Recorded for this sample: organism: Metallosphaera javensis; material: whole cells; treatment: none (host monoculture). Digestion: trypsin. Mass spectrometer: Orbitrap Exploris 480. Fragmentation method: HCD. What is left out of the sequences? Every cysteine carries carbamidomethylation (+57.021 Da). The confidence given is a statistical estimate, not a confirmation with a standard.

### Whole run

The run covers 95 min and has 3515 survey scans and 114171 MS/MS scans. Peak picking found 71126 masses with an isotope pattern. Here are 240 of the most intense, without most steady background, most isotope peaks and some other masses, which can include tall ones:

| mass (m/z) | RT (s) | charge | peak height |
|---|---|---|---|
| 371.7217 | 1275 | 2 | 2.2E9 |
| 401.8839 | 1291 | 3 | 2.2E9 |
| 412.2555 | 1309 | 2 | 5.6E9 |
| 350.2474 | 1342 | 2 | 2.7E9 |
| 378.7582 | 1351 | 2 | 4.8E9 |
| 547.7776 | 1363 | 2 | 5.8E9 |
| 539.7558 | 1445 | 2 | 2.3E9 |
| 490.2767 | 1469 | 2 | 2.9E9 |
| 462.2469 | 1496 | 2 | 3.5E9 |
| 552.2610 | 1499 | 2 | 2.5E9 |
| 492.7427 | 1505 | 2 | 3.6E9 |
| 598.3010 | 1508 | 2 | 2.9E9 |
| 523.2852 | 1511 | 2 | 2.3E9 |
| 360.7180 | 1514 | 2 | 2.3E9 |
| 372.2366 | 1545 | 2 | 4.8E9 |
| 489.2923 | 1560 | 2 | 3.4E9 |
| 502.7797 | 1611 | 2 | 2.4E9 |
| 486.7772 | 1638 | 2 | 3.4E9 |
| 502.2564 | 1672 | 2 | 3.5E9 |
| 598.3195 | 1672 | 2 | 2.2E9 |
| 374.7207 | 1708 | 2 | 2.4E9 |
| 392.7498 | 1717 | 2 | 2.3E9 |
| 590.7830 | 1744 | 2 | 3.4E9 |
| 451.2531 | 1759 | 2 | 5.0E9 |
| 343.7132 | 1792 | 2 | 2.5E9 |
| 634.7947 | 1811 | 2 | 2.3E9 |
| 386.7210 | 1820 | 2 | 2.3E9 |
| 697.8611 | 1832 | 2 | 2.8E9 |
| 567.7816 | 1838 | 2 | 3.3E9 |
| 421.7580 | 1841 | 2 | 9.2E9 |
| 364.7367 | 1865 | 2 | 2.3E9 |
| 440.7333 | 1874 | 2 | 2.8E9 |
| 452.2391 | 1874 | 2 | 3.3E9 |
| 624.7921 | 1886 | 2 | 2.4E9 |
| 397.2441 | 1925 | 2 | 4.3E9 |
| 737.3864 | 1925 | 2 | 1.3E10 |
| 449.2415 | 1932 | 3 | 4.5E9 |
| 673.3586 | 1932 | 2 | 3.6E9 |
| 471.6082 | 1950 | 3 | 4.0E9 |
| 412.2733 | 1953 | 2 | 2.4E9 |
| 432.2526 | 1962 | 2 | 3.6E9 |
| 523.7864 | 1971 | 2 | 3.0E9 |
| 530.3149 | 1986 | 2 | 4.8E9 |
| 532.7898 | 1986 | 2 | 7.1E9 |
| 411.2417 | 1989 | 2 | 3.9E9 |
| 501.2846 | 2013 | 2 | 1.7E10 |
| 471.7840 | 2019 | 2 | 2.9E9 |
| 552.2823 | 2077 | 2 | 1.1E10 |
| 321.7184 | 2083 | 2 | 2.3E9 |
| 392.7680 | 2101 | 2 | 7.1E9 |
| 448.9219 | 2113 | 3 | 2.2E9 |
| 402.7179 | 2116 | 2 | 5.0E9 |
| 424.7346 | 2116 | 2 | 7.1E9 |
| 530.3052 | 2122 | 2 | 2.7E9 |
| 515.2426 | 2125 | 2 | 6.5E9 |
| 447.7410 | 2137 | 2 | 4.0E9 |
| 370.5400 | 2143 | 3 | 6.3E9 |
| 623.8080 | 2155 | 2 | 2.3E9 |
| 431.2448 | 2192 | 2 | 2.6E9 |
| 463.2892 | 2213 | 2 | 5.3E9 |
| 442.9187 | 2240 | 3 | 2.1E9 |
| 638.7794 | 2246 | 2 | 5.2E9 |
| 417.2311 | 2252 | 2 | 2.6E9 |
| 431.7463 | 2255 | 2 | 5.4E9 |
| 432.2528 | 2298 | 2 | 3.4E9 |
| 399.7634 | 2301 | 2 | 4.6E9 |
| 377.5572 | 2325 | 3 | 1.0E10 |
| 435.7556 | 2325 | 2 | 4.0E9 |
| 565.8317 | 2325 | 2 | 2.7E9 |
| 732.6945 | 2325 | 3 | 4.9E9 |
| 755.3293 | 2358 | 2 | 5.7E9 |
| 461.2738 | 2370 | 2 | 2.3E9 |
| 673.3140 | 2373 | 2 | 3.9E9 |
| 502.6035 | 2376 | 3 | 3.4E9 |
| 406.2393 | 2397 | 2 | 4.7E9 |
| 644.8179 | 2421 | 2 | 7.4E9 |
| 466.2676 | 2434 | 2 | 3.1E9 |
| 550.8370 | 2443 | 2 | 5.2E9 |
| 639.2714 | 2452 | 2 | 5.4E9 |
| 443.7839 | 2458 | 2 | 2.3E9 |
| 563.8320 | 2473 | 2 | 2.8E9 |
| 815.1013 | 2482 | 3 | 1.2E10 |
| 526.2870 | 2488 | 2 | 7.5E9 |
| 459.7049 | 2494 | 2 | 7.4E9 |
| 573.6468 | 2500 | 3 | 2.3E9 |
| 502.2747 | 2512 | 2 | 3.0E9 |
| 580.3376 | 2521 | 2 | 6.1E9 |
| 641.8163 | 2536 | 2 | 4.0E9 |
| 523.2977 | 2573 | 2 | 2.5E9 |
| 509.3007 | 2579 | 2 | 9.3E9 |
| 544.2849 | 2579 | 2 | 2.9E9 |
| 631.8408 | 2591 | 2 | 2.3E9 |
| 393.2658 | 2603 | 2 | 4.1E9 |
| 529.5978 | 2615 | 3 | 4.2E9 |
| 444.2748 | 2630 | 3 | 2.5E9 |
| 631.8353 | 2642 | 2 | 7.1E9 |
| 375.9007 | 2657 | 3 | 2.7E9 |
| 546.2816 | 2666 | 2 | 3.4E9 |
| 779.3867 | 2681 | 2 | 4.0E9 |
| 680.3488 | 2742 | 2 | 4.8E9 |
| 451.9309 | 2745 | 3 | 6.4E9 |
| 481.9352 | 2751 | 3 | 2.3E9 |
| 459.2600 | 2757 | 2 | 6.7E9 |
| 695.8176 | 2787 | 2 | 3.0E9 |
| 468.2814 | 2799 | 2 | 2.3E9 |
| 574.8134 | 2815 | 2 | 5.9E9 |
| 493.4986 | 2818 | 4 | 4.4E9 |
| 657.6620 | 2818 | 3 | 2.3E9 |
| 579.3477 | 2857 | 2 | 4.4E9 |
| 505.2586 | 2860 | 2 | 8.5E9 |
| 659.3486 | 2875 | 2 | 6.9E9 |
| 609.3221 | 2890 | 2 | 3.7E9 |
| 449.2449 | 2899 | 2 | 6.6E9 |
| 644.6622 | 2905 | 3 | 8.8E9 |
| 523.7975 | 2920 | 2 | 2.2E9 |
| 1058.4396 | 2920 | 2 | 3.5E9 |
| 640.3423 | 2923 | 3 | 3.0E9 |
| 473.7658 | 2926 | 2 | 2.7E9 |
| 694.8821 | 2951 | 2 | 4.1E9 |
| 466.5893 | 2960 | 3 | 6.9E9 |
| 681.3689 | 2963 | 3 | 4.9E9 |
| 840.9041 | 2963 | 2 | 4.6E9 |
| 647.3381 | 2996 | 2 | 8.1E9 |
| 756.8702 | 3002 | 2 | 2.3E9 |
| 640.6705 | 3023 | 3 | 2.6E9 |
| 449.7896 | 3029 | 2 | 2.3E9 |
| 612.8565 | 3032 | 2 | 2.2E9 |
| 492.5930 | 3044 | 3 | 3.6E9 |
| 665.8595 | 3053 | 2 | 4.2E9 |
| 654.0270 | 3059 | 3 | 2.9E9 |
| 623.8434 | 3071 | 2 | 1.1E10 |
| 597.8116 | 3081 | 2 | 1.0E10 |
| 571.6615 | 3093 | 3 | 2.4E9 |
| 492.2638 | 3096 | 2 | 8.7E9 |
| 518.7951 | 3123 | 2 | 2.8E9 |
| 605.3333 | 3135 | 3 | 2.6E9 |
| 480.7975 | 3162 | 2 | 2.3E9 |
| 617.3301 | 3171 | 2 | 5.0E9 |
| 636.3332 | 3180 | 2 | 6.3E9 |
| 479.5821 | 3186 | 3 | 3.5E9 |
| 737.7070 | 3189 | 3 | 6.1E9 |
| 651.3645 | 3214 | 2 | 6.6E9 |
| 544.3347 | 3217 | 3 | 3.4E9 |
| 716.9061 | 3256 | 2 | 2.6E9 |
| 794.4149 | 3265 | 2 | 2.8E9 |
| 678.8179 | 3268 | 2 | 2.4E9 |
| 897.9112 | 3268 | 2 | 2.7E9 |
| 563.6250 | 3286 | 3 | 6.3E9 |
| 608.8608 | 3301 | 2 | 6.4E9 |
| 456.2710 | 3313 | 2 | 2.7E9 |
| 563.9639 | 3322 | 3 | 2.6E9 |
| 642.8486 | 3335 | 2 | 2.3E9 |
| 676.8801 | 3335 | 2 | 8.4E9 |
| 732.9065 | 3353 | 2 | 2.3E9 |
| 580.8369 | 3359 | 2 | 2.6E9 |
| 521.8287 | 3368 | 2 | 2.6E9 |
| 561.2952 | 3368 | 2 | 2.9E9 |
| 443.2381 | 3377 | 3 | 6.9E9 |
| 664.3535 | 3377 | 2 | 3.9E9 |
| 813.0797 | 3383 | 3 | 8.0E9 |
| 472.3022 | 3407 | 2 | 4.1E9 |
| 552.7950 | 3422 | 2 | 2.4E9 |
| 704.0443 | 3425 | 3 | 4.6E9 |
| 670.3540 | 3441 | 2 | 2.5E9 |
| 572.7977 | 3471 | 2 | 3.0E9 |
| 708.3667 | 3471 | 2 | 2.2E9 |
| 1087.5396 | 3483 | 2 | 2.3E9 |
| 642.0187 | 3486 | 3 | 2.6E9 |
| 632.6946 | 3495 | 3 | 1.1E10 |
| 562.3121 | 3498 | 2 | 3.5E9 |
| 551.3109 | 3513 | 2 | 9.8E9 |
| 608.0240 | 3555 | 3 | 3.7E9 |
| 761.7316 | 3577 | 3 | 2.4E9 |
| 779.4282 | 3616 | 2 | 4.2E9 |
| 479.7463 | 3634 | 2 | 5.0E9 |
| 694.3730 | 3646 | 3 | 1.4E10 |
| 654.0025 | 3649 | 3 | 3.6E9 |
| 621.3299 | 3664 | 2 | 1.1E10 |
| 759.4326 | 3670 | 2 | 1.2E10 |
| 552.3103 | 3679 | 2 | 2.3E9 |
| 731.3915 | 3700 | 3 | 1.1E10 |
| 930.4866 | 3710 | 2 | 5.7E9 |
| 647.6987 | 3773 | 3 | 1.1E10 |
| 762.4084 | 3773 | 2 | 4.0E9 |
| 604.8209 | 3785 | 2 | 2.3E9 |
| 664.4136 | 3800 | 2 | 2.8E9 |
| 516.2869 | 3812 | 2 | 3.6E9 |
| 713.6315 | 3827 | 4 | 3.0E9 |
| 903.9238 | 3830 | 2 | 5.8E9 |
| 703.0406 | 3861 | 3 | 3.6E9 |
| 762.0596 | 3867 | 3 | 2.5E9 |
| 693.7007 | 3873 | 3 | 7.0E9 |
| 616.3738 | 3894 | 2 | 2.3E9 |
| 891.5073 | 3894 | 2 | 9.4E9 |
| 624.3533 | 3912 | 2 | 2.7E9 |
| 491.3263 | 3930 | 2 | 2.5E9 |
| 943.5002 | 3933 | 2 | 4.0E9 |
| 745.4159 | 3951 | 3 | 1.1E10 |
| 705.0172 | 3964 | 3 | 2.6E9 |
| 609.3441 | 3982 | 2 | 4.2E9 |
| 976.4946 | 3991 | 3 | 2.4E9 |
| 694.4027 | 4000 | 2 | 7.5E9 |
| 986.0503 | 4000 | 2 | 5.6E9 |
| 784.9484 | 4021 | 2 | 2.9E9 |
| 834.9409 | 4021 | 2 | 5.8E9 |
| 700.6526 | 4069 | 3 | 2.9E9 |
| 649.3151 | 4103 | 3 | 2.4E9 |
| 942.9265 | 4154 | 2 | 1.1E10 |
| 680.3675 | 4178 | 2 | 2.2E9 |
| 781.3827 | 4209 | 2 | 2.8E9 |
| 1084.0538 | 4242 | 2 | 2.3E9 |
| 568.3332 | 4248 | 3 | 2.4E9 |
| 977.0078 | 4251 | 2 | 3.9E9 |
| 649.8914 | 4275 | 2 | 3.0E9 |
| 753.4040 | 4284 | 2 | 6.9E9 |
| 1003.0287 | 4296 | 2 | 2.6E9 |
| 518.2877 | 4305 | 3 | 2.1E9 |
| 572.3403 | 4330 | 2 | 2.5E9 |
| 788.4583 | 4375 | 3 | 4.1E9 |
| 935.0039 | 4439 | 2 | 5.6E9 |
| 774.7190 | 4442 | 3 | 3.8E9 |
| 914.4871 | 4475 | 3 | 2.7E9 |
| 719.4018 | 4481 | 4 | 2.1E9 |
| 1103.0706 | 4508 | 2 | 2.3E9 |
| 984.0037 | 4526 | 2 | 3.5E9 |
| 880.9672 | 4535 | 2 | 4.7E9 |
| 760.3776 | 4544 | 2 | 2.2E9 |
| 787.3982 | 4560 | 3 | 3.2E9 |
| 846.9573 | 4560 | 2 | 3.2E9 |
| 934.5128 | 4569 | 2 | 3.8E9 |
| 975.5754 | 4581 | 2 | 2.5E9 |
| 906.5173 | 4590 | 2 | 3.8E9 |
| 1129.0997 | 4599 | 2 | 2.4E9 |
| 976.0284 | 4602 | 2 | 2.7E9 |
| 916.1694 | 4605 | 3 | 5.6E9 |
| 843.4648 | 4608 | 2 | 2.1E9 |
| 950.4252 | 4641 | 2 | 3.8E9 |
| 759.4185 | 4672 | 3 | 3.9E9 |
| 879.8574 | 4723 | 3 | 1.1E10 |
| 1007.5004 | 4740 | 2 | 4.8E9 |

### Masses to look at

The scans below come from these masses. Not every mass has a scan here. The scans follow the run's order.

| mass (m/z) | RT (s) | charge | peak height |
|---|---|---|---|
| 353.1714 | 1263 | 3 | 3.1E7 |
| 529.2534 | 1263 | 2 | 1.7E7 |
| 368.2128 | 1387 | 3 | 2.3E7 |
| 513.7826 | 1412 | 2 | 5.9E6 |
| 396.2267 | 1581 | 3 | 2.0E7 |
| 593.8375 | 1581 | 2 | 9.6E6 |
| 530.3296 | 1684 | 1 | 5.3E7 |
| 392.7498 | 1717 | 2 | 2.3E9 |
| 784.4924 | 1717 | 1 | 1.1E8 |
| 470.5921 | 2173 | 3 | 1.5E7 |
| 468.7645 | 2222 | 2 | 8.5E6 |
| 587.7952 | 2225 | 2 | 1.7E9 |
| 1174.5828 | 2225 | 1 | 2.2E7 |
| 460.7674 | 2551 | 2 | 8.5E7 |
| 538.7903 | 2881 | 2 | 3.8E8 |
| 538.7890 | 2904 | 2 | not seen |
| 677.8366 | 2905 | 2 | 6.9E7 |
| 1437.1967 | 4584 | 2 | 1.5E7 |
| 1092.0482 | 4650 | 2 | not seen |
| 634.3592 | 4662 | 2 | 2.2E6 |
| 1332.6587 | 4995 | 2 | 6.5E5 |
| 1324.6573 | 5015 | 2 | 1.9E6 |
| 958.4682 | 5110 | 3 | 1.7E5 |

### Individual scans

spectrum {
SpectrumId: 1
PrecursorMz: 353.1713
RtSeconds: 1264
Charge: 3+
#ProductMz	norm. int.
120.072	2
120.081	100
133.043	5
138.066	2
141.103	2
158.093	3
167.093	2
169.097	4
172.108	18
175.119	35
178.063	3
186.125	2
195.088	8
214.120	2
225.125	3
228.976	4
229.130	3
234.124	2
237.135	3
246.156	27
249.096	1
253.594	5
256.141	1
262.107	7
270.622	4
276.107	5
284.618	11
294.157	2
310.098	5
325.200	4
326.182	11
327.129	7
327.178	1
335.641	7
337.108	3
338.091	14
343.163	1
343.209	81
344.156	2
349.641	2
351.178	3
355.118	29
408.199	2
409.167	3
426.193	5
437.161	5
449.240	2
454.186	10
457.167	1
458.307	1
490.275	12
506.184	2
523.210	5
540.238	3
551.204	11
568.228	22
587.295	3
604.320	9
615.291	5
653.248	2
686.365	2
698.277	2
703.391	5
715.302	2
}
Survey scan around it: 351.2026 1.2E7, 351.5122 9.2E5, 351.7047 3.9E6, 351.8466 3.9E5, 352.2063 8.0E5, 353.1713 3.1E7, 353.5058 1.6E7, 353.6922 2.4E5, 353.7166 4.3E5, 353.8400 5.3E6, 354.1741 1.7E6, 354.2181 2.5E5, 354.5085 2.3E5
Possible sequences: {"CGHVNFPAR": "99%"}
Interpreted peaks:
175.12 y1
246.16 y2
343.21 y3
172.11 y3^2
490.28 y4
604.32 y5
703.39 y6
449.24 y8^2
355.12 b3
178.06 b3^2
454.19 b4
568.23 b5
284.62 b5^2
715.30 b6
158.09 y1-NH3
229.13 y2-NH3
325.20 y3-H2O
326.18 y3-NH3
587.30 y5-NH3
686.37 y6-NH3
337.11 b3-H2O
551.20 b5-NH3
276.11 b5-NH3^2
698.28 b6-NH3
349.64 b6-NH3^2
133.04 a1
426.19 a4
540.24 a5
141.10 int(PA-CO)
167.09 int(GH-CO)
169.10 int(PA)
186.13 int(VN-CO)
195.09 int(GH)
214.12 int(VN)
237.14 int(HV)
294.16 int(GHV)
351.18 int(HVN)
408.20 int(GHVN)
120.08 imm(F)

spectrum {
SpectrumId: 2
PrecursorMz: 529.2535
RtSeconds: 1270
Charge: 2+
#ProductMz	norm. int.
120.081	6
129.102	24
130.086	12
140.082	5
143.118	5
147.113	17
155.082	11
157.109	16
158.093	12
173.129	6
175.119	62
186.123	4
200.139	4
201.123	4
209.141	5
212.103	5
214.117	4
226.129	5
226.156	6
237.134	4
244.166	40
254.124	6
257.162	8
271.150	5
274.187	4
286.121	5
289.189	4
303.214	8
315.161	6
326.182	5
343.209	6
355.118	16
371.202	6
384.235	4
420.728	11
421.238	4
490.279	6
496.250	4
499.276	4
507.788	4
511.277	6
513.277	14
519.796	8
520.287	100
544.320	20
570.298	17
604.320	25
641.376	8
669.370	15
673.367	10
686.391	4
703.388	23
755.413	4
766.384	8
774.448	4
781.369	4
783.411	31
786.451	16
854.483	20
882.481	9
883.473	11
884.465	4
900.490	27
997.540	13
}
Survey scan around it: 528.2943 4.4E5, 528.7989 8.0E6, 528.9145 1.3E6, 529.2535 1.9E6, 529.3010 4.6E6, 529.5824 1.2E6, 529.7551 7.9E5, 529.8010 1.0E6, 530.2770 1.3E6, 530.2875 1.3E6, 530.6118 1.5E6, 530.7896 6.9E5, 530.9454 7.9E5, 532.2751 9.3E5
Same neutral mass as scan 1, at another charge and at about the same time. Shared peaks include that scan's b3, y1, y3, y4, y5 and y6.
Possible sequences: {"CGHVNFPAR": "99%"}
Interpreted peaks:
175.12 y1
343.21 y3
490.28 y4
604.32 y5
703.39 y6
420.73 y7^2
355.12 b3
157.11 y1-H2O
158.09 y1-NH3
326.18 y3-NH3
120.08 imm(F)

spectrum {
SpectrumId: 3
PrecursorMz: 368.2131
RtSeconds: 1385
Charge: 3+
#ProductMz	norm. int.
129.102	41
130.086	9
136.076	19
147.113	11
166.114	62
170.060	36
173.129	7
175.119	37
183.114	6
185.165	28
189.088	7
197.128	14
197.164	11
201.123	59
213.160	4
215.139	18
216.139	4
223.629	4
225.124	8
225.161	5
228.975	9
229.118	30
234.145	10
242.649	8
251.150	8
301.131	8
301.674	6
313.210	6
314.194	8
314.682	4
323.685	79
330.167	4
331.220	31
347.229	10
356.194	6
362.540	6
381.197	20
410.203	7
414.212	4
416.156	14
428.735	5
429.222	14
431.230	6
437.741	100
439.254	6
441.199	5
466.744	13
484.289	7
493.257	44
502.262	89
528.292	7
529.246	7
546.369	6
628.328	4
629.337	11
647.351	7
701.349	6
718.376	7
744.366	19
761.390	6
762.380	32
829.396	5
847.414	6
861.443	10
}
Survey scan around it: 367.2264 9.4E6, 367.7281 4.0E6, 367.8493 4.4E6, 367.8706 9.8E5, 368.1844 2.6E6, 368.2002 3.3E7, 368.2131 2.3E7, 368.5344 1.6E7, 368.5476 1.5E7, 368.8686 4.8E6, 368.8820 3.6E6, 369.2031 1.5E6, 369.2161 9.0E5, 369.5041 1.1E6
Possible sequences: {"KLVDYHLSK": "99%"}
Interpreted peaks:
147.11 y1
234.15 y2
347.23 y3
484.29 y4
242.65 y4^2
647.35 y5
762.38 y6
861.44 y7
431.23 y7^2
129.10 y1-H2O
130.09 y1-NH3
629.34 y5-H2O
744.37 y6-H2O
225.16 b2-NH3
439.25 b4-NH3
362.54 p-NH3^3
136.08 imm(Y)

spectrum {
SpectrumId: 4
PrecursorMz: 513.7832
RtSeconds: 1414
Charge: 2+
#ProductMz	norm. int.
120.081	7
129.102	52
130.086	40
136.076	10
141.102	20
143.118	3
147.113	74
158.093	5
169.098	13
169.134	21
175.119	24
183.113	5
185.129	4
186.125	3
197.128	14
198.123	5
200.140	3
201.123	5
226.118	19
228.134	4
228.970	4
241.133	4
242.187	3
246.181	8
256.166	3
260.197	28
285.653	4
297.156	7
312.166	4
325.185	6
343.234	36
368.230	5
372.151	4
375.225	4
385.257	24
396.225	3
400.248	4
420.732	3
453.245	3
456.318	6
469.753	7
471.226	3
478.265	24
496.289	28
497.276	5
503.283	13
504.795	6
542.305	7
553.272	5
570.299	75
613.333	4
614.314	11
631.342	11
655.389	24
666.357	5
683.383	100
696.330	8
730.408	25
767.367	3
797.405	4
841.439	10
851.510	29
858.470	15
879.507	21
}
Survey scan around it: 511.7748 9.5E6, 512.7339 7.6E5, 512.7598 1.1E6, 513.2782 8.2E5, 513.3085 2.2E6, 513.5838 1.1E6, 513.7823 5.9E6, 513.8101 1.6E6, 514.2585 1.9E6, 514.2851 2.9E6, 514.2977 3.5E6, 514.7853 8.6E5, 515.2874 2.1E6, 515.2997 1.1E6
Possible sequences: {"APQVQGADLK": "99%"}
Interpreted peaks:
147.11 y1
260.20 y2
375.23 y3
503.28 y5
631.34 y6
730.41 y7
858.47 y8
478.27 y9^2
169.10 b2
297.16 b3
396.23 b4
767.37 b8
129.10 y1-H2O
130.09 y1-NH3
242.19 y2-H2O
613.33 y6-H2O
614.31 y6-NH3
841.44 y8-NH3
420.73 y8-H2O^2
469.75 y9-NH3^2
141.10 a2
368.23 a4
325.19 int(PQV)
372.15 int(QGAD)
453.25 int(PQVQ)

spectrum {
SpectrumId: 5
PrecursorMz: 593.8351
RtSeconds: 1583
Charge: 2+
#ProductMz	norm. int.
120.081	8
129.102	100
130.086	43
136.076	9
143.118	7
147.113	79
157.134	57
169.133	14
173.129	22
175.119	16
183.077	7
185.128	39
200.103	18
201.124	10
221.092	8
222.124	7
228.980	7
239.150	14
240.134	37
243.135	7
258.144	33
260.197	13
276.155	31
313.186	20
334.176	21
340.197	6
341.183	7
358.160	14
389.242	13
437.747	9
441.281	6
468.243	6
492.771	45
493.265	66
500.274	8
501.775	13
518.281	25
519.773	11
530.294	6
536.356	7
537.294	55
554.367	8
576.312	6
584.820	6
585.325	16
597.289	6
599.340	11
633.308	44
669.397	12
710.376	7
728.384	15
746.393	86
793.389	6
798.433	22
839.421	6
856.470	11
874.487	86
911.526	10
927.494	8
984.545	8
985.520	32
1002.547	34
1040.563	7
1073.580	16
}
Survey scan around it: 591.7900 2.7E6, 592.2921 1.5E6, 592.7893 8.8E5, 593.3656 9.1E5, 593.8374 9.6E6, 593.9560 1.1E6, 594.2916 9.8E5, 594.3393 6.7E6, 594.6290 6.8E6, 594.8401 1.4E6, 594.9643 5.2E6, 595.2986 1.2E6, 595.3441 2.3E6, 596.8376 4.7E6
Possible sequences: {"LAQKLDELEK": "99%"}
Interpreted peaks:
147.11 y1
276.16 y2
389.24 y3
518.28 y4
633.31 y5
746.39 y6
874.49 y7
437.75 y7^2
1002.55 y8
501.78 y8^2
1073.58 y9
537.29 y9^2
185.13 b2
313.19 b3
441.28 b4
554.37 b5
669.40 b6
798.43 b7
911.53 b8
1040.56 b9
129.10 y1-H2O
130.09 y1-NH3
258.14 y2-H2O
500.27 y4-H2O
728.38 y6-H2O
856.47 y7-H2O
985.52 y8-NH3
492.77 y8-H2O^2
493.27 y8-NH3^2
536.36 b5-H2O
157.13 a2
585.33 p-NH3^2
200.10 int(AQ)
243.14 int(EL)
358.16 int(LDE)

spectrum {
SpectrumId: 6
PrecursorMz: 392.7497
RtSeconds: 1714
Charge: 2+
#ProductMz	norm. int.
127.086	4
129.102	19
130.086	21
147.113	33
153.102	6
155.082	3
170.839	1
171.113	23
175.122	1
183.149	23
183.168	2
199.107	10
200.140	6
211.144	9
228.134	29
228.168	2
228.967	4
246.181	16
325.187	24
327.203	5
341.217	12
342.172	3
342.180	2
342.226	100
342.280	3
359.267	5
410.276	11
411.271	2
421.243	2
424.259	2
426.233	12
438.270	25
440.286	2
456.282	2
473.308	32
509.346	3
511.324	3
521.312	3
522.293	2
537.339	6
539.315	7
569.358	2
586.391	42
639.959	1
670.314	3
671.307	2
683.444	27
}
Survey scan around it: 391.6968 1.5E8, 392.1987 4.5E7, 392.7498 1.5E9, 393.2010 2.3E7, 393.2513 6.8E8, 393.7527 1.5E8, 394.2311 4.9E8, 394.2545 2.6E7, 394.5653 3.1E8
Possible sequences: {"TPINIVK": "99%"}
Interpreted peaks:
147.11 y1
246.18 y2
359.27 y3
473.31 y4
586.39 y5
683.44 y6
342.23 y6^2
199.11 b2
426.23 b4
539.32 b5
129.10 y1-H2O
130.09 y1-NH3
456.28 y4-NH3
521.31 b5-H2O
522.29 b5-NH3
171.11 a2
511.32 a5
183.15 int(PI-CO)
200.14 int(IN-CO)
211.14 int(PI)
228.13 int(IN)
325.19 int(PIN)
327.20 int(NIV)
341.22 int(INI)
438.27 int(PINI)
440.29 int(INIV)
537.34 int(PINIV)

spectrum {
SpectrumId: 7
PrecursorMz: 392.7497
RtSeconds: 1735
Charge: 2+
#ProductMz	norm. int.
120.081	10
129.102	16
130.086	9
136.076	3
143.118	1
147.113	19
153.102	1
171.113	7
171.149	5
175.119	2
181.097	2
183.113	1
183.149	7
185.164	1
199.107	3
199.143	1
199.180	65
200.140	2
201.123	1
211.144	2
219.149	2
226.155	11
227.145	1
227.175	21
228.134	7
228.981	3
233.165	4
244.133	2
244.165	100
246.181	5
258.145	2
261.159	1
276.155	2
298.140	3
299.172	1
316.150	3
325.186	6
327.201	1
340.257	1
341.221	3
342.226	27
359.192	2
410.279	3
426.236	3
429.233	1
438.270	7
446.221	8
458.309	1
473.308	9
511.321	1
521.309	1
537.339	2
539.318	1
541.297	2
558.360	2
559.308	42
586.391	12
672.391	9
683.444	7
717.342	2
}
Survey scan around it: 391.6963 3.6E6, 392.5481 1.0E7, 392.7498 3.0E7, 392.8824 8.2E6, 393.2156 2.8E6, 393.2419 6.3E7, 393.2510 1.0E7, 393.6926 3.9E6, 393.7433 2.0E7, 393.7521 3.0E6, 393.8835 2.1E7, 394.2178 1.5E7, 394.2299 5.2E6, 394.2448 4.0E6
Same precursor as scan 6 and at about the same time. The peaks in common include scan 6's b4, b5, y1, y2, y4, y5, y6 and y6^2.
Possible sequences: {"TPINIVK": "99%"}
Interpreted peaks:
147.11 y1
246.18 y2
473.31 y4
586.39 y5
683.44 y6
342.23 y6^2
199.11 b2
426.24 b4
539.32 b5
129.10 y1-H2O
130.09 y1-NH3
181.10 b2-H2O
521.31 b5-H2O
171.11 a2
511.32 a5
325.19 int(PIN)
327.20 int(NIV)
341.22 int(INI)
438.27 int(PINI)
537.34 int(PINIV)

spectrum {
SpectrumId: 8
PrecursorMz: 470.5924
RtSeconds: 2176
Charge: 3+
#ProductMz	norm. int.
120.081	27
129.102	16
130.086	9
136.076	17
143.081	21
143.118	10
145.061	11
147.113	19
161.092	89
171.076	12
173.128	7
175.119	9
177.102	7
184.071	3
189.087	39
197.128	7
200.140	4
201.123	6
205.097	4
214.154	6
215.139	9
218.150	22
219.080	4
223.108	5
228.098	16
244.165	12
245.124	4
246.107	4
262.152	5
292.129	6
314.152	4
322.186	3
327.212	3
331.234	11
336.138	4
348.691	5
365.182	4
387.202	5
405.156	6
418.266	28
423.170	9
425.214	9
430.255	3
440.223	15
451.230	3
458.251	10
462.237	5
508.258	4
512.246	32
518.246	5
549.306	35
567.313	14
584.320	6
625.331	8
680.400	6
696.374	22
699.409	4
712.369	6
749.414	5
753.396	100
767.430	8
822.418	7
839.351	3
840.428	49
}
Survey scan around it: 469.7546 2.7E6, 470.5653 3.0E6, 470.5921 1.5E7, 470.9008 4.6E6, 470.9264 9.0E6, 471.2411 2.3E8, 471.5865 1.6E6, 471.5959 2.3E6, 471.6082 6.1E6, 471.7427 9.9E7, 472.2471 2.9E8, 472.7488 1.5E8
Possible sequences: {"EIAK(me)ELSLSYSR": "65%", "EIAKE(me)LSLSYSR": "20%"}
Interpreted peaks for the first candidate:
175.12 y1
262.15 y2
425.21 y3
512.25 y4
625.33 y5
712.37 y6
584.32 y10^2
245.12 y2-NH3
567.31 b5-H2O
680.40 b6-H2O
767.43 b7-H2O
215.14 a2
136.08 imm(Y)

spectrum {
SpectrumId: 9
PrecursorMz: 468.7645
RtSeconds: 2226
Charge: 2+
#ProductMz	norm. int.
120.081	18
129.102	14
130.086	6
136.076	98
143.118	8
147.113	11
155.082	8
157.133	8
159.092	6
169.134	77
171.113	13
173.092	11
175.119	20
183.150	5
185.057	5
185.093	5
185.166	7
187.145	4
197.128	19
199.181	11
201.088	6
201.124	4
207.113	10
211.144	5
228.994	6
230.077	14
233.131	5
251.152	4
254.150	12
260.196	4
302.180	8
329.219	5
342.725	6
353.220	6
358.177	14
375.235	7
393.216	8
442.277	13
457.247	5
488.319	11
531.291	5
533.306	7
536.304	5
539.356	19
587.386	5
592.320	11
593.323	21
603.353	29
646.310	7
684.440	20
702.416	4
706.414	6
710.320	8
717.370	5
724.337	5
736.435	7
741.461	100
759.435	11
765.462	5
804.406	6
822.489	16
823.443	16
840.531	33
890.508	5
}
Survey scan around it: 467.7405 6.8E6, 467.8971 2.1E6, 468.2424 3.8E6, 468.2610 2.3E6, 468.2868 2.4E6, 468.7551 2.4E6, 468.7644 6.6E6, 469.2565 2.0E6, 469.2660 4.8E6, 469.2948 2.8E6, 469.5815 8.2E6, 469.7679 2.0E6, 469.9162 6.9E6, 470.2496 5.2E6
Possible sequences: {"IGYPIM(ox)VK": "95%"}
Interpreted peaks:
147.11 y1
393.22 y3
603.35 y5
302.18 y5^2
823.44 y7
171.11 b2
129.10 y1-H2O
130.09 y1-NH3
329.22 y3-CH4SO
539.36 y5-CH4SO
702.42 y6-CH4SO
759.44 y7-CH4SO
143.12 a2
358.18 int(PIM(ox))
457.25 int(PIM(ox)V)
136.08 imm(Y)

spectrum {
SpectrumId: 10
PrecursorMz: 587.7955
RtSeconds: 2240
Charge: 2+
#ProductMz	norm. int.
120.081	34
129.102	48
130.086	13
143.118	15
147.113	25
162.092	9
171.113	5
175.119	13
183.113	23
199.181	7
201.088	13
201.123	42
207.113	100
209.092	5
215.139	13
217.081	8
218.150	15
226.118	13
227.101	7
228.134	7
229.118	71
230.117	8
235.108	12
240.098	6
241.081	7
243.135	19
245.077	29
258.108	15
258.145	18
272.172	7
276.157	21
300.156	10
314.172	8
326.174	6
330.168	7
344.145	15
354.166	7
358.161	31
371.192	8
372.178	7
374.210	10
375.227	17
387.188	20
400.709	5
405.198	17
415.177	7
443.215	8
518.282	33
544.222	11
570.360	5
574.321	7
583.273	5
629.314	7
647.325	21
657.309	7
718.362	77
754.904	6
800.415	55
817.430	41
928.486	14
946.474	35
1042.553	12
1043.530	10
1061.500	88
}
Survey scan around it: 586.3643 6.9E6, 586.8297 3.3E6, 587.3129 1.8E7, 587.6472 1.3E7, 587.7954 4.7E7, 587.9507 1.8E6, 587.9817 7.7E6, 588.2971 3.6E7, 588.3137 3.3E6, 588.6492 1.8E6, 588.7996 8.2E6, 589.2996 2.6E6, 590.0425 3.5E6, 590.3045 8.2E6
Possible sequences: {"IDEVAELEEK": "99%"}
Interpreted peaks:
147.11 y1
276.16 y2
405.20 y3
518.28 y4
647.33 y5
718.36 y6
817.43 y7
946.47 y8
1061.50 y9
229.12 b2
358.16 b3
657.31 b6
129.10 y1-H2O
130.09 y1-NH3
258.15 y2-H2O
387.19 y3-H2O
629.31 y5-H2O
400.71 y7-NH3^2
201.12 a2
330.17 a3
143.12 int(VA-CO)
171.11 int(VA)
201.09 int(AE)
215.14 int(EL-CO)
217.08 int(DE-CO)
243.14 int(EL)
245.08 int(DE)
300.16 int(EVA)
314.17 int(AEL)
344.15 int(DEV)
354.17 int(ELE-H2O)
372.18 int(ELE)
443.22 int(AELE)

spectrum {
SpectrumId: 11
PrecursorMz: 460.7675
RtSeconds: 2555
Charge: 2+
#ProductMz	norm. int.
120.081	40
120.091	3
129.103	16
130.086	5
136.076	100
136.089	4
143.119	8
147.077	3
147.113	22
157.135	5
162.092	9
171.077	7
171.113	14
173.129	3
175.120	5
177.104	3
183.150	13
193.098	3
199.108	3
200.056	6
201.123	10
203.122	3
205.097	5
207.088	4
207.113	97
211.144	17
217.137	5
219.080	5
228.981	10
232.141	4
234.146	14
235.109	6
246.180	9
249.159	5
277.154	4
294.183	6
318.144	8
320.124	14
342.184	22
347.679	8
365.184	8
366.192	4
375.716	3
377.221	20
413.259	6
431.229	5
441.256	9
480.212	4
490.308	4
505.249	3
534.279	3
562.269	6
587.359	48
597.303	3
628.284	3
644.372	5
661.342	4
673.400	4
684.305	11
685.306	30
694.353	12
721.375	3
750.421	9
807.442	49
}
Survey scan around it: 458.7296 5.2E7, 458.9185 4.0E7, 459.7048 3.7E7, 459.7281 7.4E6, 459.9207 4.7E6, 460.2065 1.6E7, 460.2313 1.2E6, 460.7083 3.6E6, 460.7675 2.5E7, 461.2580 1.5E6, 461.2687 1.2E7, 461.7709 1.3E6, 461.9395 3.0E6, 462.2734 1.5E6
Relative to scan 9, this peptide measures about 15.99 Da lighter. The peaks in common include scan 9's b2 and y1. Moved by the same mass, divided by the ion's charge: scan 9's y3 to 377.22, y5 to 587.36, y5^2 to 294.18, y7 to 807.44.
Possible sequences: {"IGYPIMVK": "99%"}
Interpreted peaks:
147.11 y1
246.18 y2
377.22 y3
490.31 y4
587.36 y5
294.18 y5^2
750.42 y6
375.72 y6^2
807.44 y7
171.11 b2
431.23 b4
129.10 y1-H2O
130.09 y1-NH3
143.12 a2
318.14 int(GYP)
342.18 int(PIM)
441.26 int(PIMV)
505.25 int(YPIM)
136.08 imm(Y)

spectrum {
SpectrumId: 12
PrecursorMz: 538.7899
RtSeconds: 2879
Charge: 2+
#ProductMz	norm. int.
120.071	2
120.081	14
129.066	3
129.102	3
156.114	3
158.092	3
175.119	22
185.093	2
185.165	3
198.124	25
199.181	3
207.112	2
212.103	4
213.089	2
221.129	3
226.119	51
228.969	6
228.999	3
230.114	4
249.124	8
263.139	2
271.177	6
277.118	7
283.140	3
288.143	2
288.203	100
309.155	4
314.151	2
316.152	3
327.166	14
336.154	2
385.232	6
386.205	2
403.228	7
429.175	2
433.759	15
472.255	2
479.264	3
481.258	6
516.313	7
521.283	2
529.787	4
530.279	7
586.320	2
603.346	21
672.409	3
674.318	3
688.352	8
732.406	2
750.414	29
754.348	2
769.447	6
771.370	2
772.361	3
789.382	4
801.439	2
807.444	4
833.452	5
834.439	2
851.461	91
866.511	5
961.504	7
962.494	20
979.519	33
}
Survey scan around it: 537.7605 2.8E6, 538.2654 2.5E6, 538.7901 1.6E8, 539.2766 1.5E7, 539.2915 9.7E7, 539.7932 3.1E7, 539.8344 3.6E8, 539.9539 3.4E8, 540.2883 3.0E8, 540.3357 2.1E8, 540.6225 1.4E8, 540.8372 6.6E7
Possible sequences: {"PQTFSLDLR": "99%"}
Interpreted peaks:
175.12 y1
288.20 y2
403.23 y3
516.31 y4
603.35 y5
750.41 y6
851.46 y7
979.52 y8
226.12 b2
327.17 b3
789.38 b7
158.09 y1-NH3
271.18 y2-NH3
386.21 y3-NH3
586.32 y5-NH3
732.41 y6-H2O
833.45 y7-H2O
834.44 y7-NH3
961.50 y8-H2O
962.49 y8-NH3
481.26 y8-H2O^2
309.16 b3-H2O
771.37 b7-H2O
198.12 a2
529.79 p-H2O^2
530.28 p-NH3^2
212.10 int(QT-H2O)
221.13 int(TF-CO)
230.11 int(QT)
249.12 int(TF)
316.15 int(SLD)
336.15 int(TFS)
120.08 imm(F)

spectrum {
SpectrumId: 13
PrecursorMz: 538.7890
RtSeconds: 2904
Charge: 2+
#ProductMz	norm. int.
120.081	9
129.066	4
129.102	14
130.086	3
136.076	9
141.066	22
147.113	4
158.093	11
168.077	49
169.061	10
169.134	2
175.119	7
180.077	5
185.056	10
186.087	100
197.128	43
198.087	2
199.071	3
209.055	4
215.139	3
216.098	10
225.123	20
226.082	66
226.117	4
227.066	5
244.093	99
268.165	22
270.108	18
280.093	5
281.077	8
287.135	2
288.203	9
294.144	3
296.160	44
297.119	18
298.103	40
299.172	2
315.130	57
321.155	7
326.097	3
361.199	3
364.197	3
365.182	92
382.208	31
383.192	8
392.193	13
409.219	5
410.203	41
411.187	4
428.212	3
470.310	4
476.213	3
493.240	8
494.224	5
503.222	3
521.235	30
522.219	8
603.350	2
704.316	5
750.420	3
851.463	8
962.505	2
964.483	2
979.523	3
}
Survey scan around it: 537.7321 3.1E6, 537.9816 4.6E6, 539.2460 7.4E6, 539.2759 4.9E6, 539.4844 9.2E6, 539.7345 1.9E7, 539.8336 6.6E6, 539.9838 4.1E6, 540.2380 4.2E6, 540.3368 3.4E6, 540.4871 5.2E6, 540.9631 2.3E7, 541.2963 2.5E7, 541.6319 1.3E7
Same precursor as scan 12 and at about the same time. The peaks in common include that scan's b2, y1, y2, y5, y6, y7 and y8.
Possible sequences: {"PQTFSLDLR": "90%"}
Interpreted peaks:
175.12 y1
288.20 y2
603.35 y5
750.42 y6
851.46 y7
979.52 y8
226.12 b2
158.09 y1-NH3
962.51 y8-NH3
299.17 a3
120.08 imm(F)

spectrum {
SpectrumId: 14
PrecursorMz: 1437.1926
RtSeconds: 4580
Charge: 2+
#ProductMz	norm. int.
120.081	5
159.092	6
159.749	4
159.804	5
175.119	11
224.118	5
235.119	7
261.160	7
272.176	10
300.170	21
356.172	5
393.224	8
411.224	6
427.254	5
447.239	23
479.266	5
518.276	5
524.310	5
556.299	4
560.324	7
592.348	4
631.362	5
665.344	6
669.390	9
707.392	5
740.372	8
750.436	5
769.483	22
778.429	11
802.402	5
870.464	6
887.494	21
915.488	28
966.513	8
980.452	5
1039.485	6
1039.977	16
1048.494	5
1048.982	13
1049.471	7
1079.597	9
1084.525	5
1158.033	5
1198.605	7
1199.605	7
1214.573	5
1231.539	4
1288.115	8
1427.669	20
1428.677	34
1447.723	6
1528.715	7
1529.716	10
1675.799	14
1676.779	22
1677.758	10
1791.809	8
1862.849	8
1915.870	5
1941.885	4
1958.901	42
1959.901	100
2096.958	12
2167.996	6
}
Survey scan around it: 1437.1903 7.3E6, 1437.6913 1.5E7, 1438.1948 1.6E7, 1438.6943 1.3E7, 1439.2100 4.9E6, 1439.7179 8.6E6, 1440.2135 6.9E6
Possible sequences: {"WLFLFAHPADFTPVCTTEFAEFAR": "99%"}
Interpreted peaks:
175.12 y1
393.22 y3
740.37 y6
1231.54 y10
1427.67 y12
1528.72 y13
1958.90 y17
300.17 b2
447.24 b3
560.32 b4
707.39 b5
778.43 b6
915.49 b7
1198.61 b10
1941.89 y17-NH3
1039.49 y18-H2O^2
1039.98 y18-NH3^2
272.18 a2
750.44 a6
887.49 a7
1428.68 p-NH3^2
235.12 int(HP)
261.16 int(LF)
356.17 int(FAH)
479.27 int(FLFA)
120.08 imm(F)
159.09 imm(W)
1199.61 b10 M+1
1529.72 y13 M+1

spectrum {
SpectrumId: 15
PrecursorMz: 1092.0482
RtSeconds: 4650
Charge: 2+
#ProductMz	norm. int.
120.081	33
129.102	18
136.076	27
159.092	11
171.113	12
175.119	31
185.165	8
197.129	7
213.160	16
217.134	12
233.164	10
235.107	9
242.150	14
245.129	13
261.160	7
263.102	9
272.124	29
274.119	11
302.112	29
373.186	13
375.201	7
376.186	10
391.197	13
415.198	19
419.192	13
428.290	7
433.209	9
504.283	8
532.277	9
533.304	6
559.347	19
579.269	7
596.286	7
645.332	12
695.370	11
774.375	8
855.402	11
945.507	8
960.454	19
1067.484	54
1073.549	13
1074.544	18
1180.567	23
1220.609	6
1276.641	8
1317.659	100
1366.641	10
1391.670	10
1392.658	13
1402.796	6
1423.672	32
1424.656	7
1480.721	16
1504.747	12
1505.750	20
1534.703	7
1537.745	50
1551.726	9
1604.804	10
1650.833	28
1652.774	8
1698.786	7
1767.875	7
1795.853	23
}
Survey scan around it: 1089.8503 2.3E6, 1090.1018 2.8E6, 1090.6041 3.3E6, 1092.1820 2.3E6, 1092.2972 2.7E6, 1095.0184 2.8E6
Possible sequences: {"AVDFILGYPFVWENENIR as its M+1 isotope": "80%"}
Interpreted peaks:
175.12 y1
645.33 y5
774.38 y6
960.45 y7
171.11 b2
433.21 b4
415.20 b4-H2O
376.19 int(DFI)
120.08 imm(F)
136.08 imm(Y)
159.09 imm(W)

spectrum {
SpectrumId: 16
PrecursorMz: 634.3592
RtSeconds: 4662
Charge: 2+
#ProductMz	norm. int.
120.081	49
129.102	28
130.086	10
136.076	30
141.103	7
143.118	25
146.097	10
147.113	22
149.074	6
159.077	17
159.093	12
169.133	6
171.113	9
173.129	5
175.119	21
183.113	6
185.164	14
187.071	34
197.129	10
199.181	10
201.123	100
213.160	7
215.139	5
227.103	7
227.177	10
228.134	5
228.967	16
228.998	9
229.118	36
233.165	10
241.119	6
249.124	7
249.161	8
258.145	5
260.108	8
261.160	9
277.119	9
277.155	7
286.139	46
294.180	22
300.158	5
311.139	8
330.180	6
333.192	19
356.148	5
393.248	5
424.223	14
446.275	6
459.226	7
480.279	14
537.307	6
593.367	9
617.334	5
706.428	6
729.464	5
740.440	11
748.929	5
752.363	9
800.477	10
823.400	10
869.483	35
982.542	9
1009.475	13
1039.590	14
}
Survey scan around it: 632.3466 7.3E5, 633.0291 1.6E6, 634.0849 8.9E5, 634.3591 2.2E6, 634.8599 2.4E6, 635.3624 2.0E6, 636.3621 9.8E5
Possible sequences: {"DAVIYFLLWK": "95%"}
Interpreted peaks:
147.11 y1
333.19 y2
446.28 y3
706.43 y5
869.48 y6
187.07 b2
286.14 b3
129.10 y1-H2O
130.09 y1-NH3
159.08 a2
258.15 a3
424.22 int(IYF)
537.31 int(IYFL)
120.08 imm(F)
136.08 imm(Y)
159.09 imm(W)

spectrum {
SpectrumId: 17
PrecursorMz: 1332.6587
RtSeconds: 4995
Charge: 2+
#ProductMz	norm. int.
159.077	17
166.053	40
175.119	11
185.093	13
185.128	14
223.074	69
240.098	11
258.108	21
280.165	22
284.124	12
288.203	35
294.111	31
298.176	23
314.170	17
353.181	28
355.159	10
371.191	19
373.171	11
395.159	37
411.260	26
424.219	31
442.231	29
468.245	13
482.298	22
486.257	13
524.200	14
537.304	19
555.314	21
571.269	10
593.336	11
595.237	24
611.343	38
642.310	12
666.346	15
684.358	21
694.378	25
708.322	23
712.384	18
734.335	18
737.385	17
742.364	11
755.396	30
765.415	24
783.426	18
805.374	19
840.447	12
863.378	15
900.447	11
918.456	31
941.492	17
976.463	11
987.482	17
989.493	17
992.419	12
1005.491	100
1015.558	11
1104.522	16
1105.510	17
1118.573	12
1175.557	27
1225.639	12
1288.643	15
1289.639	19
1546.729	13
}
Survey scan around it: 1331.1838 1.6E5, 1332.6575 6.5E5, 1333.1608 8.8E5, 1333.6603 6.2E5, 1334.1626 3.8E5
Possible sequences: {"EQLAIEAYADALEEIPSILAETAGM(ox)": "90%"}
Interpreted peaks:
166.05 y1
223.07 y2
294.11 y3
395.16 y4
524.20 y5
595.24 y6
708.32 y7
1005.49 y10
1118.57 y11
258.11 b2
371.19 b3
442.23 b4
555.31 b5
684.36 b6
755.40 b7
918.46 b8
989.49 b9
1104.52 b10
1175.56 b11
1288.64 b12
1546.73 b14
159.08 y2-CH4SO
941.49 y10-CH4SO
987.48 y10-H2O
240.10 b2-H2O
353.18 b3-H2O
424.22 b4-H2O
537.30 b5-H2O
666.35 b6-H2O
737.39 b7-H2O
900.45 b8-H2O
185.09 int(PS)
185.13 int(LA)
280.17 int(IPS-H2O)
298.18 int(IPS)
314.17 int(AIE)
373.17 int(AETA)
411.26 int(IPSI)
482.30 int(PSILA)
611.34 int(PSILAE)
1289.64 b12 M+1

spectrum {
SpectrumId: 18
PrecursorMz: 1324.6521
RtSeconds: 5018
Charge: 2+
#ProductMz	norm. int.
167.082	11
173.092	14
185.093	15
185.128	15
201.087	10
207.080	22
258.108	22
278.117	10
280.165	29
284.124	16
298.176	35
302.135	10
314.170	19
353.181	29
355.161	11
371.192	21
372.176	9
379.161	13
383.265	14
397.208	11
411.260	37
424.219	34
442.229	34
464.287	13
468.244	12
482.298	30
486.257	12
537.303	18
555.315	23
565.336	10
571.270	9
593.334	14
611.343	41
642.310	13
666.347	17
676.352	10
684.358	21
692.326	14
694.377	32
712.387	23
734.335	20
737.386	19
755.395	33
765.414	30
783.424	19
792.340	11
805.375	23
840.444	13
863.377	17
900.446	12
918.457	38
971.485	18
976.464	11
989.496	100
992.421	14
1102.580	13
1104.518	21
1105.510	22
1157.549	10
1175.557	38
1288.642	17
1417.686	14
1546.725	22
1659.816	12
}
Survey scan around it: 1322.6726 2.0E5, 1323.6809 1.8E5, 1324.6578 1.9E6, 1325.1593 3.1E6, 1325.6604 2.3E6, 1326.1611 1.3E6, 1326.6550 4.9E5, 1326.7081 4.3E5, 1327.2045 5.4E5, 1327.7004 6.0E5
Compared with scan 17, this peptide measures about 16.01 Da lighter. Shared peaks include that scan's b6, b7, b8, b9, b10, b11, b12 and b14. Moved by the same mass: scan 17's y11 to 1102.58.
Possible sequences: {"EQLAIEAYADALEEIPSILAETAGM": "99%"}
Interpreted peaks:
207.08 y2
278.12 y3
379.16 y4
692.33 y7
1102.58 y11
258.11 b2
371.19 b3
442.23 b4
555.32 b5
684.36 b6
755.40 b7
918.46 b8
989.50 b9
1104.52 b10
1175.56 b11
1288.64 b12
1417.69 b13
1546.73 b14
1659.82 b15
353.18 b3-H2O
424.22 b4-H2O
537.30 b5-H2O
666.35 b6-H2O
737.39 b7-H2O
900.45 b8-H2O
971.49 b9-H2O
1157.55 b11-H2O
167.08 int(PS-H2O)
173.09 int(TA)
185.09 int(PS)
185.13 int(LA)
201.09 int(EA)
280.17 int(IPS-H2O)
284.12 int(AET-H2O)
298.18 int(IPS)
302.14 int(AET)
314.17 int(AIE)
372.18 int(LEE)
411.26 int(IPSI)
482.30 int(PSILA)
611.34 int(PSILAE)

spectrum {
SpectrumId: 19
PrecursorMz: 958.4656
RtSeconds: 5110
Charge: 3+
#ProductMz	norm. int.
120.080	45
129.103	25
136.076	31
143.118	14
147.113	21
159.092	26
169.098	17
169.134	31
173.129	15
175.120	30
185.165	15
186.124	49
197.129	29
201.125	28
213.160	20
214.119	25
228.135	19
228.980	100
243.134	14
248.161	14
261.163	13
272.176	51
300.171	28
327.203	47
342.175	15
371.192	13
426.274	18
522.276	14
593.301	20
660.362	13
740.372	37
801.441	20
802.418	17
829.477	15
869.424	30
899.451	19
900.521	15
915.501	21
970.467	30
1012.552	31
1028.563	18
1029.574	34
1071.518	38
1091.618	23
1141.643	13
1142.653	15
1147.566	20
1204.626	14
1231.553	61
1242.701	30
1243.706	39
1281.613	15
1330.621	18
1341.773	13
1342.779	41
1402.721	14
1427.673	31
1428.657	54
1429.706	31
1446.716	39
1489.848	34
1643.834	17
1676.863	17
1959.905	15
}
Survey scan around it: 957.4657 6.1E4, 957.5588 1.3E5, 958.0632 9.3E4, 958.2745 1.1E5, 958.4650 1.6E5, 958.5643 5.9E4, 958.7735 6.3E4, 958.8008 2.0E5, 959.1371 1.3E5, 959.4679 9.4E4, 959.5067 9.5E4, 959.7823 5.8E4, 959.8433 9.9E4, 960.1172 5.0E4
The same neutral mass as scan 14, at another charge, but 9 min later. The peaks in common include that scan's b2, b7, y1, y6, y10 and y12.
Possible sequences: {"WLFLFAHPADFTPVCTTEFAEFAR": "99%"}
Interpreted peaks:
175.12 y1
522.28 y4
593.30 y5
740.37 y6
869.42 y7
970.47 y8
1071.52 y9
1231.55 y10
1330.62 y11
1427.67 y12
300.17 b2
915.50 b7
1012.55 b8
1446.72 b12
272.18 a2
120.08 imm(F)
159.09 imm(W)

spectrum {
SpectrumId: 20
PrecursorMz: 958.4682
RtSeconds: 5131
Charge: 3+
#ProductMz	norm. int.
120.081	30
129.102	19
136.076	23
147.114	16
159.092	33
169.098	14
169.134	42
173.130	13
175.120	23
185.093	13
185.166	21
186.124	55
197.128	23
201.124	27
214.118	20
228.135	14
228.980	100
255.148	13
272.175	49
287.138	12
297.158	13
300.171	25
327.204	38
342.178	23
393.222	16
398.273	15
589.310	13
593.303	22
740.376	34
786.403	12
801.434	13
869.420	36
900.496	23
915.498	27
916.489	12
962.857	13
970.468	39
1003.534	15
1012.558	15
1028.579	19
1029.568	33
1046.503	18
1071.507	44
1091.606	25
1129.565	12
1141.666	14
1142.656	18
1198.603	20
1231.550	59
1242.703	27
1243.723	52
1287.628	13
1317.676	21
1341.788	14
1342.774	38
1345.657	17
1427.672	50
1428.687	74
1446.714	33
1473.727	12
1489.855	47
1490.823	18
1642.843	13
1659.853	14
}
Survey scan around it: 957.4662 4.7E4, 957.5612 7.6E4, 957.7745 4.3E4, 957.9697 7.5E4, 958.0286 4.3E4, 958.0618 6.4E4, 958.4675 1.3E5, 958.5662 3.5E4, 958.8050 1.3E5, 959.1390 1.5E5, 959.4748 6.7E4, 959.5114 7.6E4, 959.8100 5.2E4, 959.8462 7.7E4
The same precursor as scan 19 and at about the same time. The peaks in common include that scan's y1, y5, y6, y7, y8, y9, y10 and y12.
Possible sequences: {"WLFLFAHPADFTPVCTTEFAEFAR": "90%"}
Interpreted peaks:
175.12 y1
393.22 y3
593.30 y5
297.16 y5^2
740.38 y6
869.42 y7
970.47 y8
1071.51 y9
1231.55 y10
1427.67 y12
1287.63 y22^2
300.17 b2
915.50 b7
1012.56 b8
1198.60 b10
1345.66 b11
1446.71 b12
1642.84 b14
1428.69 b12-H2O
272.18 a2
1317.68 a11
169.10 int(PA)
169.13 int(PV-CO)
197.13 int(PV)
120.08 imm(F)
159.09 imm(W)

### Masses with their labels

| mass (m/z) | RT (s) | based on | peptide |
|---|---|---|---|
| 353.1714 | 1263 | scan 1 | CGHVNFPAR |
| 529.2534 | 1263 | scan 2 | CGHVNFPAR |
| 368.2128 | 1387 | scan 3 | KLVDYHLSK |
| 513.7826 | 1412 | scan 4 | APQVQGADLK |
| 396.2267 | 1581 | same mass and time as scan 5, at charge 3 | LAQKLDELEK |
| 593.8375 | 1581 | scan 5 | LAQKLDELEK |
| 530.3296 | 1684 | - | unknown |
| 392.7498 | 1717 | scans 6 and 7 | TPINIVK |
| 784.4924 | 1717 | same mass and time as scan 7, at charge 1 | TPINIVK |
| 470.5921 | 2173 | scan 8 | EIAK(me)ELSLSYSR (site uncertain) |
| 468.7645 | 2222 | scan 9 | IGYPIM(ox)VK |
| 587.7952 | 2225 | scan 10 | IDEVAELEEK |
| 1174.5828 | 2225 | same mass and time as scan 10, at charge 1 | IDEVAELEEK |
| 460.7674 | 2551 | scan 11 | IGYPIMVK |
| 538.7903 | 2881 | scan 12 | PQTFSLDLR |
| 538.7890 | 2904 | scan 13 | PQTFSLDLR |
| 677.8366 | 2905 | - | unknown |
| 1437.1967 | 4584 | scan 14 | WLFLFAHPADFTPVCTTEFAEFAR |
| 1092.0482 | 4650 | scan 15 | AVDFILGYPFVWENENIR as its M+1 isotope (uncertain) |
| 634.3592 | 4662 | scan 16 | DAVIYFLLWK |
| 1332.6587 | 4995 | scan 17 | EQLAIEAYADALEEIPSILAETAGM(ox) |
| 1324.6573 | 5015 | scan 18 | EQLAIEAYADALEEIPSILAETAGM |
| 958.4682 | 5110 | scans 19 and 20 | WLFLFAHPADFTPVCTTEFAEFAR |